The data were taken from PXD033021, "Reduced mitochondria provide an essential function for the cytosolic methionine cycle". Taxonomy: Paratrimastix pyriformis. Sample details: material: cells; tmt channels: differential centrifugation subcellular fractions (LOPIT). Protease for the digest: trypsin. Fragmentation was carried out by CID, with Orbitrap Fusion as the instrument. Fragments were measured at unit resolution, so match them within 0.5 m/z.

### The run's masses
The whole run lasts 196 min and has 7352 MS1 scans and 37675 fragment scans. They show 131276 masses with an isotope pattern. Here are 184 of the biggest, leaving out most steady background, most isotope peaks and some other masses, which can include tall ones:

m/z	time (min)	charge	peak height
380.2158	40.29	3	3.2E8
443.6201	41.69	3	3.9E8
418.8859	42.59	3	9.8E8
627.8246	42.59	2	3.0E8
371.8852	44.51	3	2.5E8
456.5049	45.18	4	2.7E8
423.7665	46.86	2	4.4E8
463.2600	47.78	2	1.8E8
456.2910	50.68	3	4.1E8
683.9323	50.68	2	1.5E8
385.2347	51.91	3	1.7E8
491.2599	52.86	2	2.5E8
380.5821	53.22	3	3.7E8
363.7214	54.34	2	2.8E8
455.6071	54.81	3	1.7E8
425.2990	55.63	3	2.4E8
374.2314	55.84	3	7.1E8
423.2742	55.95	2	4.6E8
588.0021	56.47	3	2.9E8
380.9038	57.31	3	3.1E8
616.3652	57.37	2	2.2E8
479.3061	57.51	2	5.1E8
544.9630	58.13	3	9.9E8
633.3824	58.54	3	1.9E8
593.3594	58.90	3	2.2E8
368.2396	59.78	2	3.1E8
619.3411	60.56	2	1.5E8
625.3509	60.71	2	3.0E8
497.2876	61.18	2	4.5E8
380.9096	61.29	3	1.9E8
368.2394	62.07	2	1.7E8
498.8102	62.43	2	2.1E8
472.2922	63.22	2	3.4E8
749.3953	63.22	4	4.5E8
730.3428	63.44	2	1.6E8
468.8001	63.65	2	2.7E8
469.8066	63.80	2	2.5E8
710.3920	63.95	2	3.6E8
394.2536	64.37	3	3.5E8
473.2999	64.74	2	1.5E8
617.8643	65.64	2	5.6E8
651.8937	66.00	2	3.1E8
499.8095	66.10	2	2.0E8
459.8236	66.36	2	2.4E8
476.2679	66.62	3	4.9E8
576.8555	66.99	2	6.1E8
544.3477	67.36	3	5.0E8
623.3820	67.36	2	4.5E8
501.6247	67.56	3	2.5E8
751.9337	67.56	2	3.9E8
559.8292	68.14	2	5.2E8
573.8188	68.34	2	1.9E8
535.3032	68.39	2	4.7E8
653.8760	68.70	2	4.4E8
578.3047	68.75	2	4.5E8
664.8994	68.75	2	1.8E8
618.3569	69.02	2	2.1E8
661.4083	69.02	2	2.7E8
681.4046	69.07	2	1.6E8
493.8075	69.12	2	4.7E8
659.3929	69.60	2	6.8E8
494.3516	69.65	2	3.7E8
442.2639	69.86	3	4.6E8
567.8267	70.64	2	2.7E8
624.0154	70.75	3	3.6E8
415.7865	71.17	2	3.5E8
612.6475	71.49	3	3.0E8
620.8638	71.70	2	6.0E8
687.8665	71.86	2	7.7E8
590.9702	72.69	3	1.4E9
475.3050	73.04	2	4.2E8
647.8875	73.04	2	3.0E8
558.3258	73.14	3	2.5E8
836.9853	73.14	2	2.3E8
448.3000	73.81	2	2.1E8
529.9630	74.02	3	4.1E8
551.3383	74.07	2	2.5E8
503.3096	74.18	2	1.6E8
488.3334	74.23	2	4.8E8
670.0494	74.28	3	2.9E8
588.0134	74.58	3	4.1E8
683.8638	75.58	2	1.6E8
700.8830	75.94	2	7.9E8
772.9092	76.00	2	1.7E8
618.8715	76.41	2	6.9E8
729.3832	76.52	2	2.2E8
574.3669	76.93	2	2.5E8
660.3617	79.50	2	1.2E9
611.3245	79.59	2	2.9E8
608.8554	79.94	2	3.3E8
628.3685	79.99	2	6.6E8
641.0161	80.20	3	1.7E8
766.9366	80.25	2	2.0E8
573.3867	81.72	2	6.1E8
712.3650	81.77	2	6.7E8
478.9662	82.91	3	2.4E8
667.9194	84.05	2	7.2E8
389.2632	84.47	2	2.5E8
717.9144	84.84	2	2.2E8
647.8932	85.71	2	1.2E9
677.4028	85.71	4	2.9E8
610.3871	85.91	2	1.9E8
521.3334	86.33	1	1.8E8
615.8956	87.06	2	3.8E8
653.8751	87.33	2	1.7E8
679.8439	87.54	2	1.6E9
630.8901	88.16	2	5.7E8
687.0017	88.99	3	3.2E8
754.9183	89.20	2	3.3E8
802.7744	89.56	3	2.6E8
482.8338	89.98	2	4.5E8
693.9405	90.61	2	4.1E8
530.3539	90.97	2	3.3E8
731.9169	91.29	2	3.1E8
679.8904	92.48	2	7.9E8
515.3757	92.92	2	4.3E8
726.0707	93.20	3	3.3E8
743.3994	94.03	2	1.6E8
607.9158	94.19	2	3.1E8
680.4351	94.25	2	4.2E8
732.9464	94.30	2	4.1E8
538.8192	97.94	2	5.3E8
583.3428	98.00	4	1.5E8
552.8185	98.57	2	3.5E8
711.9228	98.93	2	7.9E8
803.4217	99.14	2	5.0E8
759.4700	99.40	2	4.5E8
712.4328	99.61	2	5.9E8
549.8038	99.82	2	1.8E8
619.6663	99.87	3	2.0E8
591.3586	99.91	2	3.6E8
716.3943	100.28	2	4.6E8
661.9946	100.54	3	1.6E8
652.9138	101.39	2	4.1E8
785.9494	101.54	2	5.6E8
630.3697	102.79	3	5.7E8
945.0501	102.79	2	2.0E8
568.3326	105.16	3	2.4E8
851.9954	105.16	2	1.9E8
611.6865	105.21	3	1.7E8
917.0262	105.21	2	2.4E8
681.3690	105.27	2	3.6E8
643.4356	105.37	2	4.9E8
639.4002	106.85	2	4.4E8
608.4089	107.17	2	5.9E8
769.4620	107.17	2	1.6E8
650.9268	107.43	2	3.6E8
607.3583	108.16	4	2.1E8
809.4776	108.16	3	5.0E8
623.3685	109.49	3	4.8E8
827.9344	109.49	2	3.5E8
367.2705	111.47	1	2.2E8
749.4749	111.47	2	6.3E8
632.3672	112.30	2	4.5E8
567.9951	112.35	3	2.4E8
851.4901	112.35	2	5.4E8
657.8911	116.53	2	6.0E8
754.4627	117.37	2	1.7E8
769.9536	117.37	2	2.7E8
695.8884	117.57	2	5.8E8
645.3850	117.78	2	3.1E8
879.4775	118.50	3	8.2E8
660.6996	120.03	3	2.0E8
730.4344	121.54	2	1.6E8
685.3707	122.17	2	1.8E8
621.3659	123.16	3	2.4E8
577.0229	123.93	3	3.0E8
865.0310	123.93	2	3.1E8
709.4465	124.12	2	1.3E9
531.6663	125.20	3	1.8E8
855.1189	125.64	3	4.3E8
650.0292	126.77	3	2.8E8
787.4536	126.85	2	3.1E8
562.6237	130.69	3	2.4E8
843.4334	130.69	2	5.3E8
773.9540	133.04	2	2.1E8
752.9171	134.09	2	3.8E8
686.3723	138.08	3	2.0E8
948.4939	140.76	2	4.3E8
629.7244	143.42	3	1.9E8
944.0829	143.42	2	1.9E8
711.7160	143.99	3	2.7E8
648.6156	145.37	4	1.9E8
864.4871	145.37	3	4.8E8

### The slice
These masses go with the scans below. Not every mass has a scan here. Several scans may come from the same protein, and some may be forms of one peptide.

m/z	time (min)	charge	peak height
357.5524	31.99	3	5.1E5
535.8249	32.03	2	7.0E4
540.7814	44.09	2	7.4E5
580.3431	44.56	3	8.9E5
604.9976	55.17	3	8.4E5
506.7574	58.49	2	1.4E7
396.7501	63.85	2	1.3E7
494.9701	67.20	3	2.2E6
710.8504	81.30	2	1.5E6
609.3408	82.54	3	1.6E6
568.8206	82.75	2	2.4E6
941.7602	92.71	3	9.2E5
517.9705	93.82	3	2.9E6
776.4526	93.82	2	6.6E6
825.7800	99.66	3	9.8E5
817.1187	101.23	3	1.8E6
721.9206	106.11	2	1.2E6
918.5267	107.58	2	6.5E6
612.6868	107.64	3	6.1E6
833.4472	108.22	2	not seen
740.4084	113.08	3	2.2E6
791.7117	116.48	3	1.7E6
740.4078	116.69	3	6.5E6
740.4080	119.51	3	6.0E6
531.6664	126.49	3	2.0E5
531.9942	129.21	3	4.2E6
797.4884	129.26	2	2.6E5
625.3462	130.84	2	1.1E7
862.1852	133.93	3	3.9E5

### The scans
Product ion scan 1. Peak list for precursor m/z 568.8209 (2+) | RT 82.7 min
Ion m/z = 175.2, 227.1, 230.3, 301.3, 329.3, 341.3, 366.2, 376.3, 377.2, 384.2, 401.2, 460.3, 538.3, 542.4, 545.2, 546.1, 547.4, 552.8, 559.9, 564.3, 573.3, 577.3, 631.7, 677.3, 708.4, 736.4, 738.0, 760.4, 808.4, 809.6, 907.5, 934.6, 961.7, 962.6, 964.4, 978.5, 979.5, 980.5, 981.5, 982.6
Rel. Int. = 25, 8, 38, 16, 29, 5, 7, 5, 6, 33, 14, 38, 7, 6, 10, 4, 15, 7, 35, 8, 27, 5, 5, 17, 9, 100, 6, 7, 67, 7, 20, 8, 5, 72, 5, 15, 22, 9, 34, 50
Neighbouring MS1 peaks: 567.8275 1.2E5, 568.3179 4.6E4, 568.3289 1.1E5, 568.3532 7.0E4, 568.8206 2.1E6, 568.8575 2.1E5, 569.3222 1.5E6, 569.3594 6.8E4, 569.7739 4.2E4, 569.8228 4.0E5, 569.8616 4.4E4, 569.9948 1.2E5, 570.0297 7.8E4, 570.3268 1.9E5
Annotated peaks:
175.2 y1 +R
401.2 y3 +PQ(+0.98)
564.3 y4 +Y
677.3 y5 +L
808.4 y6 +M
329.3 b1 +(+229.16)-V
460.3 b2 +M
573.3 b3 +L
736.4 b4 +Y
962.6 b6 +PQ(+0.98)
301.3 a1
545.2 a3
708.4 a4
559.9 precursor-H2O^2
Interpretation: (+229.16)-VMLYPQ(+0.98)R
ID confidence: 98%
Source protein: 60S ribosomal protein L35a-1 (PAPYR_3119, A0ABQ8UT20)

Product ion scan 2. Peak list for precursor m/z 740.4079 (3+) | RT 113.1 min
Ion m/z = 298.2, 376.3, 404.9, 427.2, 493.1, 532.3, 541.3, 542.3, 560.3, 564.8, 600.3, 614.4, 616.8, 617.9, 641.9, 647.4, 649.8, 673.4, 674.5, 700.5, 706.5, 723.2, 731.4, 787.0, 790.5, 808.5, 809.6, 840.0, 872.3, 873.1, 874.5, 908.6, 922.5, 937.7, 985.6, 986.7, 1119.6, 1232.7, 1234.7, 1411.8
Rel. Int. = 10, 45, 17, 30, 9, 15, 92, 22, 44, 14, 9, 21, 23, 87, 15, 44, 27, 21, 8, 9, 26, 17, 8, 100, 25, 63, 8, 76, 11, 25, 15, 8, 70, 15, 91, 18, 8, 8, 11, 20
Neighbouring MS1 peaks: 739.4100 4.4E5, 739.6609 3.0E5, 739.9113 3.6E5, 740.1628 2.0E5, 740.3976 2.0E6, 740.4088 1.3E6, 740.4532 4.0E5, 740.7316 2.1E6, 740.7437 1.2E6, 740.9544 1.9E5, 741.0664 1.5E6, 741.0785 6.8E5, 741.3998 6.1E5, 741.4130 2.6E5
Annotated peaks:
376.3 y1 +K(+229.16)
647.4 y4 +DGV
874.5 y6 +NI
700.5 y11^2
723.2 b4
1119.6 b8
1232.7 b9 +L
616.8 b9^2
673.4 b10^2 +L
787.0 b12^2 +NI
873.1 b14^2 +DG
922.5 b15^2 +V
532.3 y3 or a3
560.3 b3 or b8^2
Interpretation: (+229.16)-SN(+0.98)QYPNNALLNIDGVK(+229.16)
ID confidence: 50%
Also possible: (+229.16)-SNQ(+0.98)YPNNALLNIDGVK(+229.16) (prob. 35%); (+229.16)-SNQYPN(+0.98)NALLNIDGVK(+229.16) (prob. 5%)
The site of the modification is ambiguous.
Source protein: 60S ribosomal protein L35a-1 (PAPYR_3119, A0ABQ8UT20)

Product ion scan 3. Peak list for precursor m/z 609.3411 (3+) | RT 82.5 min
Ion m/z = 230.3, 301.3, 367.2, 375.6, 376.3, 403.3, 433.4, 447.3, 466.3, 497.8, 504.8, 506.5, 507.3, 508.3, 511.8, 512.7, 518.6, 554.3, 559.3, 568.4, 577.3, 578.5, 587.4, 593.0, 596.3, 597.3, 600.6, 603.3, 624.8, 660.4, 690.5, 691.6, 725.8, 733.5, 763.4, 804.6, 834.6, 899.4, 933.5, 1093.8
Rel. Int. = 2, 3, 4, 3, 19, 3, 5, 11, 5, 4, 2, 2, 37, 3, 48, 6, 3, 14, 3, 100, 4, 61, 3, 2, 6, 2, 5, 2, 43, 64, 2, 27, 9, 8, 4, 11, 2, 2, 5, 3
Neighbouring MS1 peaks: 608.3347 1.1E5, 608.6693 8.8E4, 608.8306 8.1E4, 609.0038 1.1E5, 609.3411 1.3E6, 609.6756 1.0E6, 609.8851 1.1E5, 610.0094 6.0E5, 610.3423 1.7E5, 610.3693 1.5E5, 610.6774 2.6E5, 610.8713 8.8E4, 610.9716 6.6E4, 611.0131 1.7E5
Annotated peaks:
376.3 y1 +K(+229.16)
507.3 y2 +M
578.5 y3 +A
691.6 y4 +L
804.6 y5 +L
933.5 y6 +E
1093.8 y7 +C(+57.02)
763.4 y11^2
301.3 b1 +(+229.16)-A
596.3 b4 +PPT
733.5 b5 +H
447.3 b6^2 +C(+57.02)
511.8 b7^2 +E
568.4 b8^2 +L
624.8 b9^2 +L
660.4 b10^2 +A
725.8 b11^2 +M
508.3 y2 13C
597.3 b4 13C
Interpretation: (+229.16)-APPTHC(+57.02)ELLAMK(+229.16)
ID confidence: 99%
Source protein: Uncharacterized protein (PAPYR_4674, A0ABQ8UJG4)

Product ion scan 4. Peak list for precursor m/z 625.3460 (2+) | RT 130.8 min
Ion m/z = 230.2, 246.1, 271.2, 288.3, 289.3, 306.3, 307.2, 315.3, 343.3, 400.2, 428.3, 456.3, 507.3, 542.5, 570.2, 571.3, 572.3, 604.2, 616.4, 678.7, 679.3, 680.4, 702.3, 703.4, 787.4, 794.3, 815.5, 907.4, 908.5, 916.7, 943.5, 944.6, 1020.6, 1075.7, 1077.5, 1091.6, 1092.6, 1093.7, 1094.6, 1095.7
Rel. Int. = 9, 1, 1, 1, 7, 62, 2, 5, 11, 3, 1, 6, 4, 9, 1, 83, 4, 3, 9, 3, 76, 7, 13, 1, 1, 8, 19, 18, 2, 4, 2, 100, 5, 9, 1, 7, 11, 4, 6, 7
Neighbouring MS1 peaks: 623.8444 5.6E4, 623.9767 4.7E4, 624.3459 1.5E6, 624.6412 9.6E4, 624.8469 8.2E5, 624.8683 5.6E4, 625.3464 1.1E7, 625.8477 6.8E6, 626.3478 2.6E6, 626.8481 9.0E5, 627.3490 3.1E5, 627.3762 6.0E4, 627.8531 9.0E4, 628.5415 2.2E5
Annotated peaks:
306.3 y2 +MR
679.3 y5 +MLE
794.3 y6 +D
907.4 y7 +I
343.3 b1 +(+229.16)-L
456.3 b2 +I
571.3 b3 +D
702.3 b4 +M
815.5 b5 +L
944.6 b6 +E
1075.7 b7 +M
289.3 y2-NH3
315.3 a1
428.3 a2
616.4 precursor-H2O^2
572.3 b3 13C
680.4 y5 13C
703.4 b4 13C
908.5 y7 13C
Interpretation: (+229.16)-LIDMLEMR
ID confidence: 99%
Source protein: RNA helicase (PAPYR_3459, A0ABQ8UQV3)

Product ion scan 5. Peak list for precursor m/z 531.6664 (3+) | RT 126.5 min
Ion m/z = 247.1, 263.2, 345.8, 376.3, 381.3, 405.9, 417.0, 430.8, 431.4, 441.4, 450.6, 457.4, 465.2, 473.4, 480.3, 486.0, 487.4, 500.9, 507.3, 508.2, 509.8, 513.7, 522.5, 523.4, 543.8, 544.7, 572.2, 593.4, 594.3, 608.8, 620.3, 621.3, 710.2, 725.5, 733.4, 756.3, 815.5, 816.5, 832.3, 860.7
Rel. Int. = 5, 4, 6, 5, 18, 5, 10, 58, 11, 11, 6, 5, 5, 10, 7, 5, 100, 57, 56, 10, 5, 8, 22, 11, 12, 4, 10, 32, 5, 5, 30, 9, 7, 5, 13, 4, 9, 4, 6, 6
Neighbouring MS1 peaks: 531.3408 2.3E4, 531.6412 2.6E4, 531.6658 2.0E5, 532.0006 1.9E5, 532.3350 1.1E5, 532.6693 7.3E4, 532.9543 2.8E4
Annotated peaks:
507.3 y4
620.3 y5 +L
733.4 y6 +L
417.0 y7^2 +V
500.9 y9^2 +PA
480.3 b2 +(+229.16)-LH
593.4 b3 +L
345.8 b4^2 +P
381.3 b5^2 +A
430.8 b6^2 +V
487.4 b7^2 +L
543.8 b8^2 +L
572.2 b9^2 +G
815.5 y7-NH3
508.2 y4 13C
594.3 b3 13C
621.3 y5 13C
816.5 y7-NH3 13C
Interpretation: (+229.16)-LHLPAVLLGFQR
ID confidence: 99%
Source protein: 60S ribosomal protein L35a-1 (PAPYR_3119, A0ABQ8UT20)

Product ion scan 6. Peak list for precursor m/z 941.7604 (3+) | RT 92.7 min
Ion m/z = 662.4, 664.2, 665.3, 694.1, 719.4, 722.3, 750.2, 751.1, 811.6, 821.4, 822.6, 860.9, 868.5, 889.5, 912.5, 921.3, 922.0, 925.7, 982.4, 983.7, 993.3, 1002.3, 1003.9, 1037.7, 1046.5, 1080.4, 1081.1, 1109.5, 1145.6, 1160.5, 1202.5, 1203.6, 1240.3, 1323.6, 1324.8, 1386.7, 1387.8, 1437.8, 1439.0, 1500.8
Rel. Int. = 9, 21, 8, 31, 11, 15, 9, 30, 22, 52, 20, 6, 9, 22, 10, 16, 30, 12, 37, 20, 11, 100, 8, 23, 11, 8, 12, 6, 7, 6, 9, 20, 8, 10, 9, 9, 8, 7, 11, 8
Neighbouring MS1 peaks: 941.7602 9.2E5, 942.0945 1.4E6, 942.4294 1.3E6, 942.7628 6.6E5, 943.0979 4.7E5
Annotated peaks:
664.2 y8
868.5 y10 +GF
982.4 y12 +GG
1145.6 y13 +Y
1202.5 y14 +G
1386.7 y16 +PS
694.1 y16^2
722.3 y17^2 +G
1500.8 y18 +G
751.1 y18^2
860.9 y20^2 +GY
889.5 y21^2 +G
1002.3 y23^2 +PQ
1037.7 y24^2 +A
821.4 b7
1046.5 b9 +PQ
1160.5 b11 +GG
1323.6 b12 +Y
662.4 b12^2
1437.8 b14 +GG
719.4 b14^2
811.6 b16^2 +PS
921.3 b18^2 +GY
1080.4 b22^2
1109.5 b23^2 +G
912.5 b18-H2O^2
665.3 y8 13C
822.6 b7 13C
1324.8 b12 13C
1387.8 y16 13C
Interpretation: FDRPYAAPQGGYGGPSGYGGGFGGGFGGGR
ID confidence: 99%
Source protein: RNA helicase (PAPYR_3459, A0ABQ8UQV3)

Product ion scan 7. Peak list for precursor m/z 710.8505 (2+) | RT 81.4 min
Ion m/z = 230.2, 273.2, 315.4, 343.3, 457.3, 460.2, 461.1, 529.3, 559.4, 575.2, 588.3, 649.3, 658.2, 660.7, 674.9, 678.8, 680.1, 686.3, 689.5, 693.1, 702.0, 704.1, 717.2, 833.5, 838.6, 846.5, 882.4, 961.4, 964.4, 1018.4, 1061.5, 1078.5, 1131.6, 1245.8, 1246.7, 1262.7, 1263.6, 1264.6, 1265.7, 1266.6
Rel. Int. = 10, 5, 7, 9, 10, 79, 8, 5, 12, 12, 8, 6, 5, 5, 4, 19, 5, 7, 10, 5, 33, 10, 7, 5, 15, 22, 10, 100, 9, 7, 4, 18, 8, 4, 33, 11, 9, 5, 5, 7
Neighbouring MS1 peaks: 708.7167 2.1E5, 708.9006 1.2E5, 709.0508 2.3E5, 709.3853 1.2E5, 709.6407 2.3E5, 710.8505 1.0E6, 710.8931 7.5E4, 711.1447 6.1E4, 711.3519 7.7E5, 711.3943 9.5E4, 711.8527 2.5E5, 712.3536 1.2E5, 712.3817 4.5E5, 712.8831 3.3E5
Annotated peaks:
460.2 y4
575.2 y5 +D
704.1 y6 +E
833.5 y7 +E
964.4 y8 +M
1078.5 y9 +N
343.3 b1 +(+229.16)-I
457.3 b2 +N
588.3 b3 +M
717.2 b4 +E
846.5 b5 +E
961.4 b6 +D
1018.4 b7 +G
1131.6 b8 +L
1246.7 b9 +D
273.2 y2-NH3
686.3 y6-H2O
1061.5 y9-NH3
315.4 a1
689.5 a4
702.0 precursor-H2O^2
461.1 y4 13C
Interpretation: (+229.16)-INMEEDGLDR
ID confidence: 99%
Source protein: Uncharacterized protein (PAPYR_4674, A0ABQ8UJG4)

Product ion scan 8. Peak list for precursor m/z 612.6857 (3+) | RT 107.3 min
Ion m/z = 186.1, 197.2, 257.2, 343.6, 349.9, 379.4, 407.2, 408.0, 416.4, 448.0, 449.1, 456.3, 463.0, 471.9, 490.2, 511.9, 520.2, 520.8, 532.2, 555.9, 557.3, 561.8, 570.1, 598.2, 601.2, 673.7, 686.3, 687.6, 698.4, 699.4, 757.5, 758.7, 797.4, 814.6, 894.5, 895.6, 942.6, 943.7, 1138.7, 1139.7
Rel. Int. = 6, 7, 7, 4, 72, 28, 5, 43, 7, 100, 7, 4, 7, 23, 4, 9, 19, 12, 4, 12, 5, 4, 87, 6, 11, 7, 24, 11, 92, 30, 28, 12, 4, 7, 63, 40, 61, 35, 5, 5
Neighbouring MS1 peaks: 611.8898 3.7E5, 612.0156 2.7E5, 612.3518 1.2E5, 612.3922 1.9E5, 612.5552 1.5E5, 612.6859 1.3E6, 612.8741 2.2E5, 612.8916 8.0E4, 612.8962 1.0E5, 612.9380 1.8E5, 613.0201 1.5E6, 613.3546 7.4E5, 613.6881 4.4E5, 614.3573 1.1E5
Annotated peaks:
601.2 y5
698.4 y6 +P
349.9 y6^2
797.4 y7 +V
894.5 y8 +P
448.0 y8^2
511.9 y9^2 +Q
456.3 b2 +(+229.16)-IL
557.3 b3 +T
686.3 b4 +E
757.5 b5 +A
379.4 b5^2
814.6 b6 +G
408.0 b6^2
942.6 b7 +Q
471.9 b7^2
520.2 b8^2 +P
1138.7 b9 +V
570.1 b9^2
463.0 b7-H2O^2
699.4 y6 13C
758.7 b5 13C
895.6 y8 13C
943.7 b7 13C
Interpretation: (+229.16)-ILTEAGQPVPPELSR
ID confidence: 99%
Source protein: RNA helicase (PAPYR_3459, A0ABQ8UQV3)

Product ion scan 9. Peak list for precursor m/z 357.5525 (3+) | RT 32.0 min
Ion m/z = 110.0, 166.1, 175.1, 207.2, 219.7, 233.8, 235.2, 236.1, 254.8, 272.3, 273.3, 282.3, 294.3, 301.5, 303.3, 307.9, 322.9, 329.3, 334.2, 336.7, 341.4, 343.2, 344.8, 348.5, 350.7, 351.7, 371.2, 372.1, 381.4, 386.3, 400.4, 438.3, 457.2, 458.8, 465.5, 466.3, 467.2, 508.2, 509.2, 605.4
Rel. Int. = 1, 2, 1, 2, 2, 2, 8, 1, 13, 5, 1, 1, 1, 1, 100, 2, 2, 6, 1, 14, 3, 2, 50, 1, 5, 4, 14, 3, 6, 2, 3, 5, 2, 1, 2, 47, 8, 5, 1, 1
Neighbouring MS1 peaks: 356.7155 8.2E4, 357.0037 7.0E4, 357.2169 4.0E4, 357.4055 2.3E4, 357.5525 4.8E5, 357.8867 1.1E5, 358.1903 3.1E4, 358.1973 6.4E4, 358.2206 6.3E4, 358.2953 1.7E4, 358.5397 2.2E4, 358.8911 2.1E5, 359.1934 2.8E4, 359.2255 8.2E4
Annotated peaks:
272.3 y2 +PR
371.2 y3 +V
508.2 y4 +H
254.8 y4^2
605.4 y5 +P
303.3 y5^2
329.3 b1 +(+229.16)-V
466.3 b2 +H
350.7 b4^2 +PH
400.4 b5^2 +V
438.3 a2
372.1 y3 13C
467.2 b2 13C
509.2 y4 13C
Interpretation: (+229.16)-VHPHVPR
ID confidence: 99%
Source protein: Uncharacterized protein (PAPYR_4674, A0ABQ8UJG4)

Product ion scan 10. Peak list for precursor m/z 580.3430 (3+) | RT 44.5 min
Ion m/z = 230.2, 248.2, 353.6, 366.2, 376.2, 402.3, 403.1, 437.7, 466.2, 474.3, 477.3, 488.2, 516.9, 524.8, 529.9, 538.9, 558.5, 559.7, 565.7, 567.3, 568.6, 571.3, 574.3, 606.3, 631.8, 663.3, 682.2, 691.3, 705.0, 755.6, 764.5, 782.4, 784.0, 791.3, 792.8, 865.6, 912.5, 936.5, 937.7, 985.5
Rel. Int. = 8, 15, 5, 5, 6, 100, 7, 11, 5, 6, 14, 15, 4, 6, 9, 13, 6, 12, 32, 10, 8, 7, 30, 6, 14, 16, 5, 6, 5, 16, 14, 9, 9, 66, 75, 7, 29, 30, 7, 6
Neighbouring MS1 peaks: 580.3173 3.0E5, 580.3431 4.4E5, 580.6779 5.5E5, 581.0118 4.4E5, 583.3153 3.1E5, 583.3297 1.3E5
Annotated peaks:
376.2 y1 +K(+229.16)
477.3 y2 +T
606.3 y3 +E
663.3 y4 +G
764.5 y5 +T
865.6 y6 +T
936.5 y7 +A
705.0 y9^2 +K(+229.16)D
402.3 b3^2 +(+229.16)-TK(+229.16)D
437.7 b4^2 +A
488.2 b5^2 +T
538.9 b6^2 +T
567.3 b7^2 +G
631.8 b8^2 +E
682.2 b9^2 +T
529.9 b6-H2O^2
558.5 b7-H2O^2
574.3 precursor-H2O^3
Interpretation: (+229.16)-TK(+229.16)DATTGETK(+229.16)
ID confidence: 99%
Source protein: 60S ribosomal protein L35a-1 (PAPYR_3119, A0ABQ8UT20)

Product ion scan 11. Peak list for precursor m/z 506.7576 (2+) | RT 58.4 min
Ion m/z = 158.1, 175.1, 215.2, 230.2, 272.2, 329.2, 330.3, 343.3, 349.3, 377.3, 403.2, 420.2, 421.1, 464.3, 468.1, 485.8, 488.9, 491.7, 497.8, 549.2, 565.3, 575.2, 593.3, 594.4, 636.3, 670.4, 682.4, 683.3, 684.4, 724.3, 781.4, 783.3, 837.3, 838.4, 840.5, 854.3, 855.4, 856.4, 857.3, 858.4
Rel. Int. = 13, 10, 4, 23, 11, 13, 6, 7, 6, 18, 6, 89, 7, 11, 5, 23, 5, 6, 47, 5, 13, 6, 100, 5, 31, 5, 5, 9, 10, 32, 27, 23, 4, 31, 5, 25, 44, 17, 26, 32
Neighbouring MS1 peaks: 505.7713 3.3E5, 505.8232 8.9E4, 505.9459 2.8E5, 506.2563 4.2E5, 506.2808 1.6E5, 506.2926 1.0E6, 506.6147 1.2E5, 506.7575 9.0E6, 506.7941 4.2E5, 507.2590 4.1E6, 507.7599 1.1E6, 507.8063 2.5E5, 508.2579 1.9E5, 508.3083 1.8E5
Annotated peaks:
175.1 y1 +R
420.2 y4 +MGG
549.2 y5 +E
636.3 y6 +S
377.3 b1 +(+229.16)-F
464.3 b2 +S
593.3 b3 +E
724.3 b4 +M
781.4 b5 +G
838.4 b6 +G
158.1 y1-NH3
215.2 y2-NH3
272.2 y3-NH3
403.2 y4-NH3
575.2 b3-H2O
349.3 a1
565.3 a3
497.8 precursor-H2O^2
421.1 y4 13C
594.4 b3 13C
Interpretation: (+229.16)-FSEMGGR
ID confidence: 99%
Source protein: RNA helicase (PAPYR_3459, A0ABQ8UQV3)

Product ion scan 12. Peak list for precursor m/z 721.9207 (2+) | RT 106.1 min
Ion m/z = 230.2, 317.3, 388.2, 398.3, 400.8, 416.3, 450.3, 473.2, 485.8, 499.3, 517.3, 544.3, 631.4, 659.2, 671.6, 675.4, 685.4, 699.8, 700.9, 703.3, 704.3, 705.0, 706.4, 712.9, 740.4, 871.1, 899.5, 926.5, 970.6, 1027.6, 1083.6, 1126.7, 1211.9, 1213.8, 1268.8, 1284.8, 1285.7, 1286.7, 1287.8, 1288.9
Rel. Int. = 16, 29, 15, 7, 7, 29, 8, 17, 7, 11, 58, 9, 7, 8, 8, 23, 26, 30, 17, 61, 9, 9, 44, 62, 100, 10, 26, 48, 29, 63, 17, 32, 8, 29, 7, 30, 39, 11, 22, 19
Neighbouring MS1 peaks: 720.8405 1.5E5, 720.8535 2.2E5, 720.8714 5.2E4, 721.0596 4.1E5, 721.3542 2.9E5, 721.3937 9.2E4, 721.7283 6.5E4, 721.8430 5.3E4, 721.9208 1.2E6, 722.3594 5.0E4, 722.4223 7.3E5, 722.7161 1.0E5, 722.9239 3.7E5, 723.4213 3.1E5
Annotated peaks:
473.2 y4
544.3 y5 +A
740.4 y7 +PV
926.5 y8 +W
1027.6 y9 +T
1126.7 y10 +V
317.3 b1 +(+229.16)-S
416.3 b2 +V
517.3 b3 +T
703.3 b4 +W
899.5 b6 +PV
970.6 b7 +A
1083.6 b8 +L
1268.8 b10 +QG
398.3 b2-H2O
499.3 b3-H2O
685.4 b4-H2O
388.2 a2
675.4 a4
712.9 precursor-H2O^2
704.3 b4 13C
Interpretation: (+229.16)-SVTWPVALQGR
ID confidence: 99%
Source protein: RNA helicase (PAPYR_3459, A0ABQ8UQV3)

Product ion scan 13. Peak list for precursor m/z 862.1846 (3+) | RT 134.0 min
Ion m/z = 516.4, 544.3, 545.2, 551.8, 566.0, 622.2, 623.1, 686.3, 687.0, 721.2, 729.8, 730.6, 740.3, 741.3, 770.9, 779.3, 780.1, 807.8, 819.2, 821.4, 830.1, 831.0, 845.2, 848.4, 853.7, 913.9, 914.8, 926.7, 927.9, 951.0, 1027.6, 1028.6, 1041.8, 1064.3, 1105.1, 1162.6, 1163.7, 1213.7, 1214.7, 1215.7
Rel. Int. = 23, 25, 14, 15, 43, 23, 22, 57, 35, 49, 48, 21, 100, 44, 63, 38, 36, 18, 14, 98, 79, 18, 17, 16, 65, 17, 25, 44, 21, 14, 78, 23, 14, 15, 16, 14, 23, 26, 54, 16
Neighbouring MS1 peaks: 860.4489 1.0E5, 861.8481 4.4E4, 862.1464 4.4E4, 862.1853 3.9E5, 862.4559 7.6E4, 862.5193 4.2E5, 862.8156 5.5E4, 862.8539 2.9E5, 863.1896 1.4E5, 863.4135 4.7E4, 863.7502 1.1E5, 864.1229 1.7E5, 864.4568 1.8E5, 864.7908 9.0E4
Against scan 12, the neutral mass is about 1141.71 Da heavier. The peaks in common include scan 12's y5, y7, y8 and y9.
Annotated peaks:
544.3 y5
740.3 y7 +PV
926.7 y8 +W
1027.6 y9 +T
1213.7 y11 +SV
516.4 b5^2
566.0 b6^2 +V
686.3 b8^2 +IQ
729.8 b9^2 +S
779.3 b10^2 +V
830.1 b11^2 +T
721.2 b9-H2O^2
741.3 y7 13C
1028.6 y9 13C
Interpretation: (+229.16)-FVK(+229.16)PTVIQSVTWPVALQGR
ID confidence: 99%
Source protein: RNA helicase (PAPYR_3459, A0ABQ8UQV3)

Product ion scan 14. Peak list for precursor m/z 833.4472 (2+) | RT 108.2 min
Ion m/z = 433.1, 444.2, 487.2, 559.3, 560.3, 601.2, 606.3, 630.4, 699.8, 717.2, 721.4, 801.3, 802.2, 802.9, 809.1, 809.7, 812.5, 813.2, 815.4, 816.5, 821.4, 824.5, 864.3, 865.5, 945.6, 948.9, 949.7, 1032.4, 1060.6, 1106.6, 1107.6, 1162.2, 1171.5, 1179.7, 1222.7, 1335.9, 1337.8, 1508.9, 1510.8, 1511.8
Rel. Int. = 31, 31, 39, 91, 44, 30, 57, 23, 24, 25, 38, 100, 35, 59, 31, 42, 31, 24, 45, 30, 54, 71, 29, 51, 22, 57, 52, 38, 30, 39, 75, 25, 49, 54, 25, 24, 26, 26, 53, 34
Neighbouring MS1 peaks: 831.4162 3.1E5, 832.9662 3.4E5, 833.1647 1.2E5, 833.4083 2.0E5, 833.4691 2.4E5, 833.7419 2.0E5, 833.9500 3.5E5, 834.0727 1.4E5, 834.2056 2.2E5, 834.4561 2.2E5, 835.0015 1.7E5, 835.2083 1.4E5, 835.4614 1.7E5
Annotated peaks:
606.3 y5
945.6 y8 +LPE
1032.4 y9 +S
1179.7 y10 +F
1335.9 y12 +GV
487.2 b3 +(+229.16)-TGV
721.4 b5 +FS
1060.6 b8 +LPE
717.2 y6-H2O
824.5 precursor-H2O^2
Interpretation: (+229.16)-TGVFSLPEAQMTR
ID confidence: 85%
Source protein: Uncharacterized protein (PAPYR_7622, A0ABQ8UDX6)

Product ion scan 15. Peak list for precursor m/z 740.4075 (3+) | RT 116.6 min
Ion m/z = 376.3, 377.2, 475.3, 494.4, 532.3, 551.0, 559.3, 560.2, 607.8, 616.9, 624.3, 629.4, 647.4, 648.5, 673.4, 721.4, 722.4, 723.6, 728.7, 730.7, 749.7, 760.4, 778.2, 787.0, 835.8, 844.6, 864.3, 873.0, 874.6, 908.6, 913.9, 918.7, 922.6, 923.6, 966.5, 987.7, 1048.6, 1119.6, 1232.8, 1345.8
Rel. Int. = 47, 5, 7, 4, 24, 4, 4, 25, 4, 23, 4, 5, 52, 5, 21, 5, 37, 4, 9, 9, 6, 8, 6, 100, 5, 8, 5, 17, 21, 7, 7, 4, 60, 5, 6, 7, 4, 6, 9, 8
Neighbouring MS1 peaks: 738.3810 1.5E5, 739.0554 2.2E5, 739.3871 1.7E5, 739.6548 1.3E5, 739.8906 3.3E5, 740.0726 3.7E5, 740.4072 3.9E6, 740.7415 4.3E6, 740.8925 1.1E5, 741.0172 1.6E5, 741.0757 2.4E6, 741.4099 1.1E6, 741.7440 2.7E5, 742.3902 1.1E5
Annotated peaks:
376.3 y1 +K(+229.16)
475.3 y2 +V
532.3 y3 +G
647.4 y4 +D
760.4 y5 +I
874.6 y6 +N
987.7 y7 +L
494.4 y7^2
551.0 y8^2 +L
749.7 y12^2
559.3 b3 +(+229.16)-SNQ
722.4 b4 +Y
1048.6 b7 +PNN(+0.98)
1119.6 b8 +A
560.2 b8^2
1232.8 b9 +L
616.9 b9^2
1345.8 b10 +L
673.4 b10^2
730.7 b11^2 +N
787.0 b12^2 +I
844.6 b13^2 +D
873.0 b14^2 +G
922.6 b15^2 +V
629.4 y4-H2O
778.2 b12-H2O^2
377.2 y1 13C
648.5 y4 13C
Interpretation: (+229.16)-SNQYPNN(+0.98)ALLNIDGVK(+229.16)
ID confidence: 50%
Also possible: (+229.16)-SNQYPN(+0.98)NALLNIDGVK(+229.16) (prob. 45%)
The site of the modification is ambiguous.
Source protein: 60S ribosomal protein L35a-1 (PAPYR_3119, A0ABQ8UT20)

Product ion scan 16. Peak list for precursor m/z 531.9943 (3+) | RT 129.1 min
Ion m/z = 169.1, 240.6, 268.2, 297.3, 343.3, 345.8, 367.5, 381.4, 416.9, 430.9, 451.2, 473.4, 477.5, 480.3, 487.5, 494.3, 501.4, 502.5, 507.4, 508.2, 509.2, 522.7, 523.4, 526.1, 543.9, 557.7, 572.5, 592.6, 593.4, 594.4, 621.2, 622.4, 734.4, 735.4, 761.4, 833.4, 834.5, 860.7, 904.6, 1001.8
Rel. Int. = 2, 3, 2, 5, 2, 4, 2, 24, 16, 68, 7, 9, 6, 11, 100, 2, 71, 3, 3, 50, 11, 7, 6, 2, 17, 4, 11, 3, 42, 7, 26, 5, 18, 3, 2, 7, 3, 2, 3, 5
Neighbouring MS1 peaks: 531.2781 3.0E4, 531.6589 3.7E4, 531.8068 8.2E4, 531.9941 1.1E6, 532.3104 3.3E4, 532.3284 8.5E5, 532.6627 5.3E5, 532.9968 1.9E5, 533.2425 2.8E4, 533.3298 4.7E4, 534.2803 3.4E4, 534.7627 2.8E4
Against scan 5, the neutral mass is about 0.98 Da heavier. The peaks in common include that scan's b4^2, b5^2, b6^2, b7^2, b8^2, b9^2, y7^2 and y9^2.
Annotated peaks:
451.2 y3 +FQ(+0.98)R
508.2 y4 +G
621.2 y5 +L
734.4 y6 +L
833.4 y7 +V
416.9 y7^2
904.6 y8 +A
501.4 y9^2 +P
557.7 y10^2 +L
343.3 b1 +(+229.16)-L
480.3 b2 +H
240.6 b2^2
593.4 b3 +L
297.3 b3^2
345.8 b4^2 +P
761.4 b5 +A
381.4 b5^2
860.7 b6 +V
430.9 b6^2
487.5 b7^2 +L
543.9 b8^2 +L
572.5 b9^2 +G
509.2 y4 13C
594.4 b3 13C
622.4 y5 13C
735.4 y6 13C
834.5 y7 13C
Interpretation: (+229.16)-LHLPAVLLGFQ(+0.98)R
ID confidence: 95%
Source protein: 60S ribosomal protein L35a-1 (PAPYR_3119, A0ABQ8UT20)

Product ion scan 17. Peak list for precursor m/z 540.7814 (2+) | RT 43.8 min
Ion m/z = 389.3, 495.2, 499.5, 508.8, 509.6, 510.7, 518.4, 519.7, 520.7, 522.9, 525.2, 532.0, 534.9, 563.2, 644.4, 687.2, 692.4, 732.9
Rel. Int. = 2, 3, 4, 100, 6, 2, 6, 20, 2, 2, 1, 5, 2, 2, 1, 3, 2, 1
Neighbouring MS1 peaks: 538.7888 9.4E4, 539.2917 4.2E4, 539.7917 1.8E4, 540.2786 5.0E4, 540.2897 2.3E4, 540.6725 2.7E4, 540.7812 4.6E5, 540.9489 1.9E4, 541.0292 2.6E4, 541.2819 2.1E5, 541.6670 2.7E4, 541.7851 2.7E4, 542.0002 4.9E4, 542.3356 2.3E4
Annotated peaks:
518.4 y4
563.2 b3 +(+229.16)-M(+15.99)AD
532.0 precursor-H2O^2
Interpretation: (+229.16)-M(+15.99)ADELTR
ID confidence: 90%
Source protein: RNA helicase (PAPYR_3459, A0ABQ8UQV3)

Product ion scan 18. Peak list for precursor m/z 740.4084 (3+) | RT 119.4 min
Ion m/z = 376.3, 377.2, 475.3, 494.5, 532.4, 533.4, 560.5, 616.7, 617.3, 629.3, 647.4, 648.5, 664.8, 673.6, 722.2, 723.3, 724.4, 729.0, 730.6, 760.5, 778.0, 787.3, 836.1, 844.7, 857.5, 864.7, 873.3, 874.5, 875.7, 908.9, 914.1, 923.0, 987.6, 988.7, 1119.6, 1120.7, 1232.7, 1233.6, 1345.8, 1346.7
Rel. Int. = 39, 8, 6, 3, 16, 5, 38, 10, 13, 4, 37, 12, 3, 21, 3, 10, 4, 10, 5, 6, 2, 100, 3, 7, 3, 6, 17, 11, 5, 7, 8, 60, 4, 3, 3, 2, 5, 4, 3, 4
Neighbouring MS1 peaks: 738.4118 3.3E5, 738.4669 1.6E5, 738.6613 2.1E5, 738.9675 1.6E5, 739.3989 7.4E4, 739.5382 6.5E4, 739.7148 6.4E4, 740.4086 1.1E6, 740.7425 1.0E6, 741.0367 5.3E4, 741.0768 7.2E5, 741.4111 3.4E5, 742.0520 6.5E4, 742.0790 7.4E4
Annotated peaks:
376.3 y1 +K(+229.16)
475.3 y2 +V
532.4 y3 +G
647.4 y4 +D
760.5 y5 +I
874.5 y6 +N
987.6 y7 +L
494.5 y7^2
723.3 b4
1119.6 b8
560.5 b8^2
1232.7 b9 +L
617.3 b9^2
1345.8 b10 +L
673.6 b10^2
730.6 b11^2 +N
787.3 b12^2 +I
873.3 b14^2 +DG
923.0 b15^2 +V
629.3 y4-H2O
857.5 y6-NH3
778.0 b12-H2O^2
377.2 y1 13C
533.4 y3 13C
648.5 y4 13C
724.4 b4 13C
875.7 y6 13C
988.7 y7 13C
1120.7 b8 13C
1233.6 b9 13C
Interpretation: (+229.16)-SN(+0.98)QYPNNALLNIDGVK(+229.16)
ID confidence: 35%
Also possible: (+229.16)-SNQ(+0.98)YPNNALLNIDGVK(+229.16) (prob. 30%); (+229.16)-SNQYPN(+0.98)NALLNIDGVK(+229.16) (prob. 15%); (+229.16)-SNQYPNN(+0.98)ALLNIDGVK(+229.16) (prob. 15%)
The site of the modification is ambiguous.
Source protein: 60S ribosomal protein L35a-1 (PAPYR_3119, A0ABQ8UT20)

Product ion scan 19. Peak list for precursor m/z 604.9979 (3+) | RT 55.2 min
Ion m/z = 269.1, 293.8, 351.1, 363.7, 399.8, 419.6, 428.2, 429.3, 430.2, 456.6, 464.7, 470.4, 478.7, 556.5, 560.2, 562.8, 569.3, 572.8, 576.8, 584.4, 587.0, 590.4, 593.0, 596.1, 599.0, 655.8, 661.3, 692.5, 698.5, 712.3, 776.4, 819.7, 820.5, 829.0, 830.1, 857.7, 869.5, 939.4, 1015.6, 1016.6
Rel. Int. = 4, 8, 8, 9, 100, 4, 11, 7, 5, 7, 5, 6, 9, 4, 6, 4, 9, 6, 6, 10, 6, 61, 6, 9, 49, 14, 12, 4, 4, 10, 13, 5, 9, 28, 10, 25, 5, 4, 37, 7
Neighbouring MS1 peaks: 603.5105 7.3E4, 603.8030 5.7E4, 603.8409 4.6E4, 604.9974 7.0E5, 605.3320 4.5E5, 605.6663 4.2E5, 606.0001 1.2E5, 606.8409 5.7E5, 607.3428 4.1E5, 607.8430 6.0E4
Annotated peaks:
560.2 y5
661.3 y6 +T
857.7 y8 +PV
1015.6 y10 +GT
692.5 y13^2 +RPD
293.8 b3^2 +(+229.16)-AER
399.8 b5^2 +PD
428.2 b6^2 +G
478.7 b7^2 +T
576.8 b9^2 +PV
655.8 b11^2 +TG
712.3 b12^2 +L
776.4 b13^2 +Q
569.3 b3-NH3
599.0 precursor-H2O^3
1016.6 y10 13C
Interpretation: (+229.16)-AERPDGTPVTGLQSR
ID confidence: 99%
Source protein: Uncharacterized protein (PAPYR_6525, A0ABQ8UKM1)

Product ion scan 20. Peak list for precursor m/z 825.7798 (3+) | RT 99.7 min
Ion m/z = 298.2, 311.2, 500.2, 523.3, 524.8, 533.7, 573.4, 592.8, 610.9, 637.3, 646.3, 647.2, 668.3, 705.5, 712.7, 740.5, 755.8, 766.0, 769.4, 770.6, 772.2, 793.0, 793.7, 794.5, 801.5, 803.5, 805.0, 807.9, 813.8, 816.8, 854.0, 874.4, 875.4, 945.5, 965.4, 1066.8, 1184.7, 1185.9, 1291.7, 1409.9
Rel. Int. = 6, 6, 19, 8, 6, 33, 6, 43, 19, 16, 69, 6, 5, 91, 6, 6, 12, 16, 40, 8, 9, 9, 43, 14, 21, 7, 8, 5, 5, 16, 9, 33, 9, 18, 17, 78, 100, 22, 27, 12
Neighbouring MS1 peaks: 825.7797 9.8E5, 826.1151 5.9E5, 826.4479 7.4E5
Annotated peaks:
646.3 y6
874.4 y8 +PM
945.5 y9 +A
1184.7 y12 +PAA
592.8 y12^2
1409.9 y15 +PGA
705.5 y15^2
755.8 y16^2 +T
854.0 y18^2 +PV
500.2 b4
668.3 b6 +PA
769.4 b7 +T
965.4 b9 +PV
1066.8 b10 +T
533.7 b10^2
610.9 b12^2 +PG
1291.7 b13 +A
766.0 b16^2 +PAA
801.5 b17^2 +A
637.3 b13-H2O^2
647.2 y6 13C
875.4 y8 13C
1185.9 y12 13C
Interpretation: (+229.16)-GAAAPATPVTPGAPAAAPMTVAEAR
ID confidence: 90%
Source protein: Nucleolar protein of 40 kDa (PAPYR_7831, A0ABQ8UBZ8)

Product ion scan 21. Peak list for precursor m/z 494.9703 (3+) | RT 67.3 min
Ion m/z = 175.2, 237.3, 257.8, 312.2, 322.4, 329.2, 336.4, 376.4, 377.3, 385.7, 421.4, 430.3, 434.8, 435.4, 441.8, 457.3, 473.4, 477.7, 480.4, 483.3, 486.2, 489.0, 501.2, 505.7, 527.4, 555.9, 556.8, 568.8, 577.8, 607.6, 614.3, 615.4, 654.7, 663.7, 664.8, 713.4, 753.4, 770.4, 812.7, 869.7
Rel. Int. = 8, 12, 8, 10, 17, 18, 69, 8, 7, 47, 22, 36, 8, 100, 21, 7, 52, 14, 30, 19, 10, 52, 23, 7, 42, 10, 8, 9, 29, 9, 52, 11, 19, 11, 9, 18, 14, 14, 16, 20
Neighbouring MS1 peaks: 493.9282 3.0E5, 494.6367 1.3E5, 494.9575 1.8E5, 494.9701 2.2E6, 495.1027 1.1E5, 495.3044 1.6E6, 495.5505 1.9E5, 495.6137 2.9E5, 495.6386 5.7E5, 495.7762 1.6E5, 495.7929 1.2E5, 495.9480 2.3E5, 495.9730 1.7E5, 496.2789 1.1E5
Annotated peaks:
175.2 y1 +R
329.2 y3 +PG
430.3 y4 +T
501.2 y5 +A
614.3 y6 +I
713.4 y7 +V
336.4 b4^2
770.4 b5 +V
385.7 b5^2
869.7 b6 +V
435.4 b6^2
527.4 b8^2 +IA
577.8 b9^2 +T
312.2 y3-NH3
753.4 b5-NH3
489.0 precursor-H2O^3
615.4 y6 13C
Interpretation: (+229.16)-RGVEVVIATPGR
ID confidence: 99%
Source protein: RNA helicase (PAPYR_3459, A0ABQ8UQV3)

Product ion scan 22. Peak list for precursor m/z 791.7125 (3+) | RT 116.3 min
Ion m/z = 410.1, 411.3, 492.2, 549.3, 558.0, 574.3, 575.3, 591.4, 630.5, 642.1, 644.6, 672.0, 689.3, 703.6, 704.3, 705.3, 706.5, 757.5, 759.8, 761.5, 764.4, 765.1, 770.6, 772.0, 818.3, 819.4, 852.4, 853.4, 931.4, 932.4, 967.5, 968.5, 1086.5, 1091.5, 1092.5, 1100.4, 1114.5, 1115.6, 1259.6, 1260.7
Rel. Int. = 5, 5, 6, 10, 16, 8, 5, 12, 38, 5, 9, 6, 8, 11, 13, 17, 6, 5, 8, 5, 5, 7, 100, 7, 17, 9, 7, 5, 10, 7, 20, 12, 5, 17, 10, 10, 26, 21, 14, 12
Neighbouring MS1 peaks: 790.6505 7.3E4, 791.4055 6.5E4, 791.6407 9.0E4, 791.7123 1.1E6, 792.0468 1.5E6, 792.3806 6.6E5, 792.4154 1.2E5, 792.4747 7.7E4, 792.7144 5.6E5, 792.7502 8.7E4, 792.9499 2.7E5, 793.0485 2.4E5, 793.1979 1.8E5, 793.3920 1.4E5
Annotated peaks:
574.3 y4
689.3 y5 +D
818.3 y6 +E
931.4 y7 +I
1091.5 y8 +C(+57.02)
1259.6 y10 +PA
630.5 y10^2
704.3 y11^2 +M(+15.99)
761.5 y12^2 +D
492.2 b2 +(+229.16)-YV
591.4 b3 +V
705.3 b4 +N
852.4 b5 +F
967.5 b6 +D
1114.5 b7 +M(+15.99)
642.1 b9^2 +PA
1100.4 b16^2
1086.5 a7
706.5 b4 13C
819.4 y6 13C
853.4 b5 13C
968.5 b6 13C
1092.5 y8 13C
1115.6 b7 13C
1260.7 y10 13C
Interpretation: (+229.16)-YVVNFDM(+15.99)PAC(+57.02)IEDYVHR
ID confidence: 99%
Source protein: RNA helicase (PAPYR_3459, A0ABQ8UQV3)

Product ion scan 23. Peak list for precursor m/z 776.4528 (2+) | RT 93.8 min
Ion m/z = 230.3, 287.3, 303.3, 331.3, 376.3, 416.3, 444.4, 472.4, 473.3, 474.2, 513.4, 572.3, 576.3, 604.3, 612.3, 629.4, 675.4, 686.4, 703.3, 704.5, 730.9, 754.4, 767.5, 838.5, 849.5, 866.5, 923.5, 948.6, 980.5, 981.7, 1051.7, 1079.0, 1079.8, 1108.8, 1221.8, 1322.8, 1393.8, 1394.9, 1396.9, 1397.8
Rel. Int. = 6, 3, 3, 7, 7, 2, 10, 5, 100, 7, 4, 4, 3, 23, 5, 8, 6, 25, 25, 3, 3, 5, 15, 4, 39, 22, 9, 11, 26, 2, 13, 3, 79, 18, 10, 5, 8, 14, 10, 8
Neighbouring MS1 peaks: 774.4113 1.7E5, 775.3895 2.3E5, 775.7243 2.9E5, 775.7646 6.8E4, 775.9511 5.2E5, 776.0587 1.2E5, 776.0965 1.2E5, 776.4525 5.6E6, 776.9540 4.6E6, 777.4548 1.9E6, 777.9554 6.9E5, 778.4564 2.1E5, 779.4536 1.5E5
Annotated peaks:
376.3 y1 +K(+229.16)
473.3 y2 +P
572.3 y3 +V
629.4 y4 +G
686.4 y5 +G
849.5 y6 +Y
948.6 y7 +V
1108.8 y8 +C(+57.02)
1221.8 y9 +L
331.3 b1 +(+229.16)-T
444.4 b2 +L
604.3 b3 +C(+57.02)
703.3 b4 +V
866.5 b5 +Y
923.5 b6 +G
980.5 b7 +G
1079.8 b8 +V
612.3 y4-NH3
303.3 a1
416.3 a2
576.3 a3
675.4 a4
838.5 a5
1051.7 a8
767.5 precursor-H2O^2
474.2 y2 13C
981.7 b7 13C
Interpretation: (+229.16)-TLC(+57.02)VYGGVPK(+229.16)
ID confidence: 99%
Source protein: RNA helicase (PAPYR_3459, A0ABQ8UQV3)

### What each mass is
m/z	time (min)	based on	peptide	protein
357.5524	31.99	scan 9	(+229.16)-VHPHVPR	Uncharacterized protein (A0ABQ8UJG4)
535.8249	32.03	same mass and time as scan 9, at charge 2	(+229.16)-VHPHVPR	Uncharacterized protein (A0ABQ8UJG4)
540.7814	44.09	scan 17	(+229.16)-M(+15.99)ADELTR	RNA helicase (A0ABQ8UQV3)
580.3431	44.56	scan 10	(+229.16)-TK(+229.16)DATTGETK(+229.16)	60S ribosomal protein L35a-1 (A0ABQ8UT20)
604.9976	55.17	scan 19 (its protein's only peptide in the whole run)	(+229.16)-AERPDGTPVTGLQSR	Uncharacterized protein (A0ABQ8UKM1) (rests on one peptide)
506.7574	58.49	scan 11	(+229.16)-FSEMGGR	RNA helicase (A0ABQ8UQV3)
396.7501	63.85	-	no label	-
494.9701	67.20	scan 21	(+229.16)-RGVEVVIATPGR	RNA helicase (A0ABQ8UQV3)
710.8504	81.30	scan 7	(+229.16)-INMEEDGLDR	Uncharacterized protein (A0ABQ8UJG4)
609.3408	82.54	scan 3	(+229.16)-APPTHC(+57.02)ELLAMK(+229.16)	Uncharacterized protein (A0ABQ8UJG4)
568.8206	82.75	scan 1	(+229.16)-VMLYPQ(+0.98)R	60S ribosomal protein L35a-1 (A0ABQ8UT20)
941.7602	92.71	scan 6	FDRPYAAPQGGYGGPSGYGGGFGGGFGGGR	RNA helicase (A0ABQ8UQV3)
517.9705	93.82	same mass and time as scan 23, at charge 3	(+229.16)-TLC(+57.02)VYGGVPK(+229.16)	RNA helicase (A0ABQ8UQV3)
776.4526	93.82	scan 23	(+229.16)-TLC(+57.02)VYGGVPK(+229.16)	RNA helicase (A0ABQ8UQV3)
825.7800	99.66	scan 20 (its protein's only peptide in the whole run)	(+229.16)-GAAAPATPVTPGAPAAAPMTVAEAR	Nucleolar protein of 40 kDa (A0ABQ8UBZ8) (rests on one peptide)
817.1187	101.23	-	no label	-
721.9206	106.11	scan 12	(+229.16)-SVTWPVALQGR	RNA helicase (A0ABQ8UQV3)
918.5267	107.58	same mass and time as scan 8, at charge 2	(+229.16)-ILTEAGQPVPPELSR	RNA helicase (A0ABQ8UQV3)
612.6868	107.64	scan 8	(+229.16)-ILTEAGQPVPPELSR	RNA helicase (A0ABQ8UQV3)
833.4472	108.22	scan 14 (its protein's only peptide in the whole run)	(+229.16)-TGVFSLPEAQMTR	Uncharacterized protein (A0ABQ8UDX6) (rests on one peptide)
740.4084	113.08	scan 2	(+229.16)-SN(+0.98)QYPNNALLNIDGVK(+229.16) (site uncertain)	60S ribosomal protein L35a-1 (A0ABQ8UT20)
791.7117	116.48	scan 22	(+229.16)-YVVNFDM(+15.99)PAC(+57.02)IEDYVHR	RNA helicase (A0ABQ8UQV3)
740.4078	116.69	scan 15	(+229.16)-SNQYPNN(+0.98)ALLNIDGVK(+229.16) (site uncertain)	60S ribosomal protein L35a-1 (A0ABQ8UT20)
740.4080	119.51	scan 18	(+229.16)-SN(+0.98)QYPNNALLNIDGVK(+229.16) (site uncertain)	60S ribosomal protein L35a-1 (A0ABQ8UT20)
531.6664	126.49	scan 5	(+229.16)-LHLPAVLLGFQR	60S ribosomal protein L35a-1 (A0ABQ8UT20)
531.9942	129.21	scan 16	(+229.16)-LHLPAVLLGFQ(+0.98)R	60S ribosomal protein L35a-1 (A0ABQ8UT20)
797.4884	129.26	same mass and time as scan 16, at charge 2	(+229.16)-LHLPAVLLGFQ(+0.98)R	60S ribosomal protein L35a-1 (A0ABQ8UT20)
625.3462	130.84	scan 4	(+229.16)-LIDMLEMR	RNA helicase (A0ABQ8UQV3)
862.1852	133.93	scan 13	(+229.16)-FVK(+229.16)PTVIQSVTWPVALQGR	RNA helicase (A0ABQ8UQV3)

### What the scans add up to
- Scans 1, 2, 5, 10, 15, 16 and 18: 4 peptides of 60S ribosomal protein L35a-1 (PAPYR_3119, A0ABQ8UT20). These scans cover residues 4-15, 18-33, 55-64 and 102-108 of its 109 residues.
- Scans 3, 7 and 9: 3 peptides of Uncharacterized protein (PAPYR_4674, A0ABQ8UJG4). These scans cover residues 251-257, 281-292 and 394-403 of its 595 residues.
- Scans 4, 6, 8, 11, 12, 13, 17, 21, 22 and 23: 10 peptides of RNA helicase (PAPYR_3459, A0ABQ8UQV3). These scans cover residues 70-99, 185-203, 269-278, 287-306, 423-429, 482-498 and 529-550 of its 647 residues.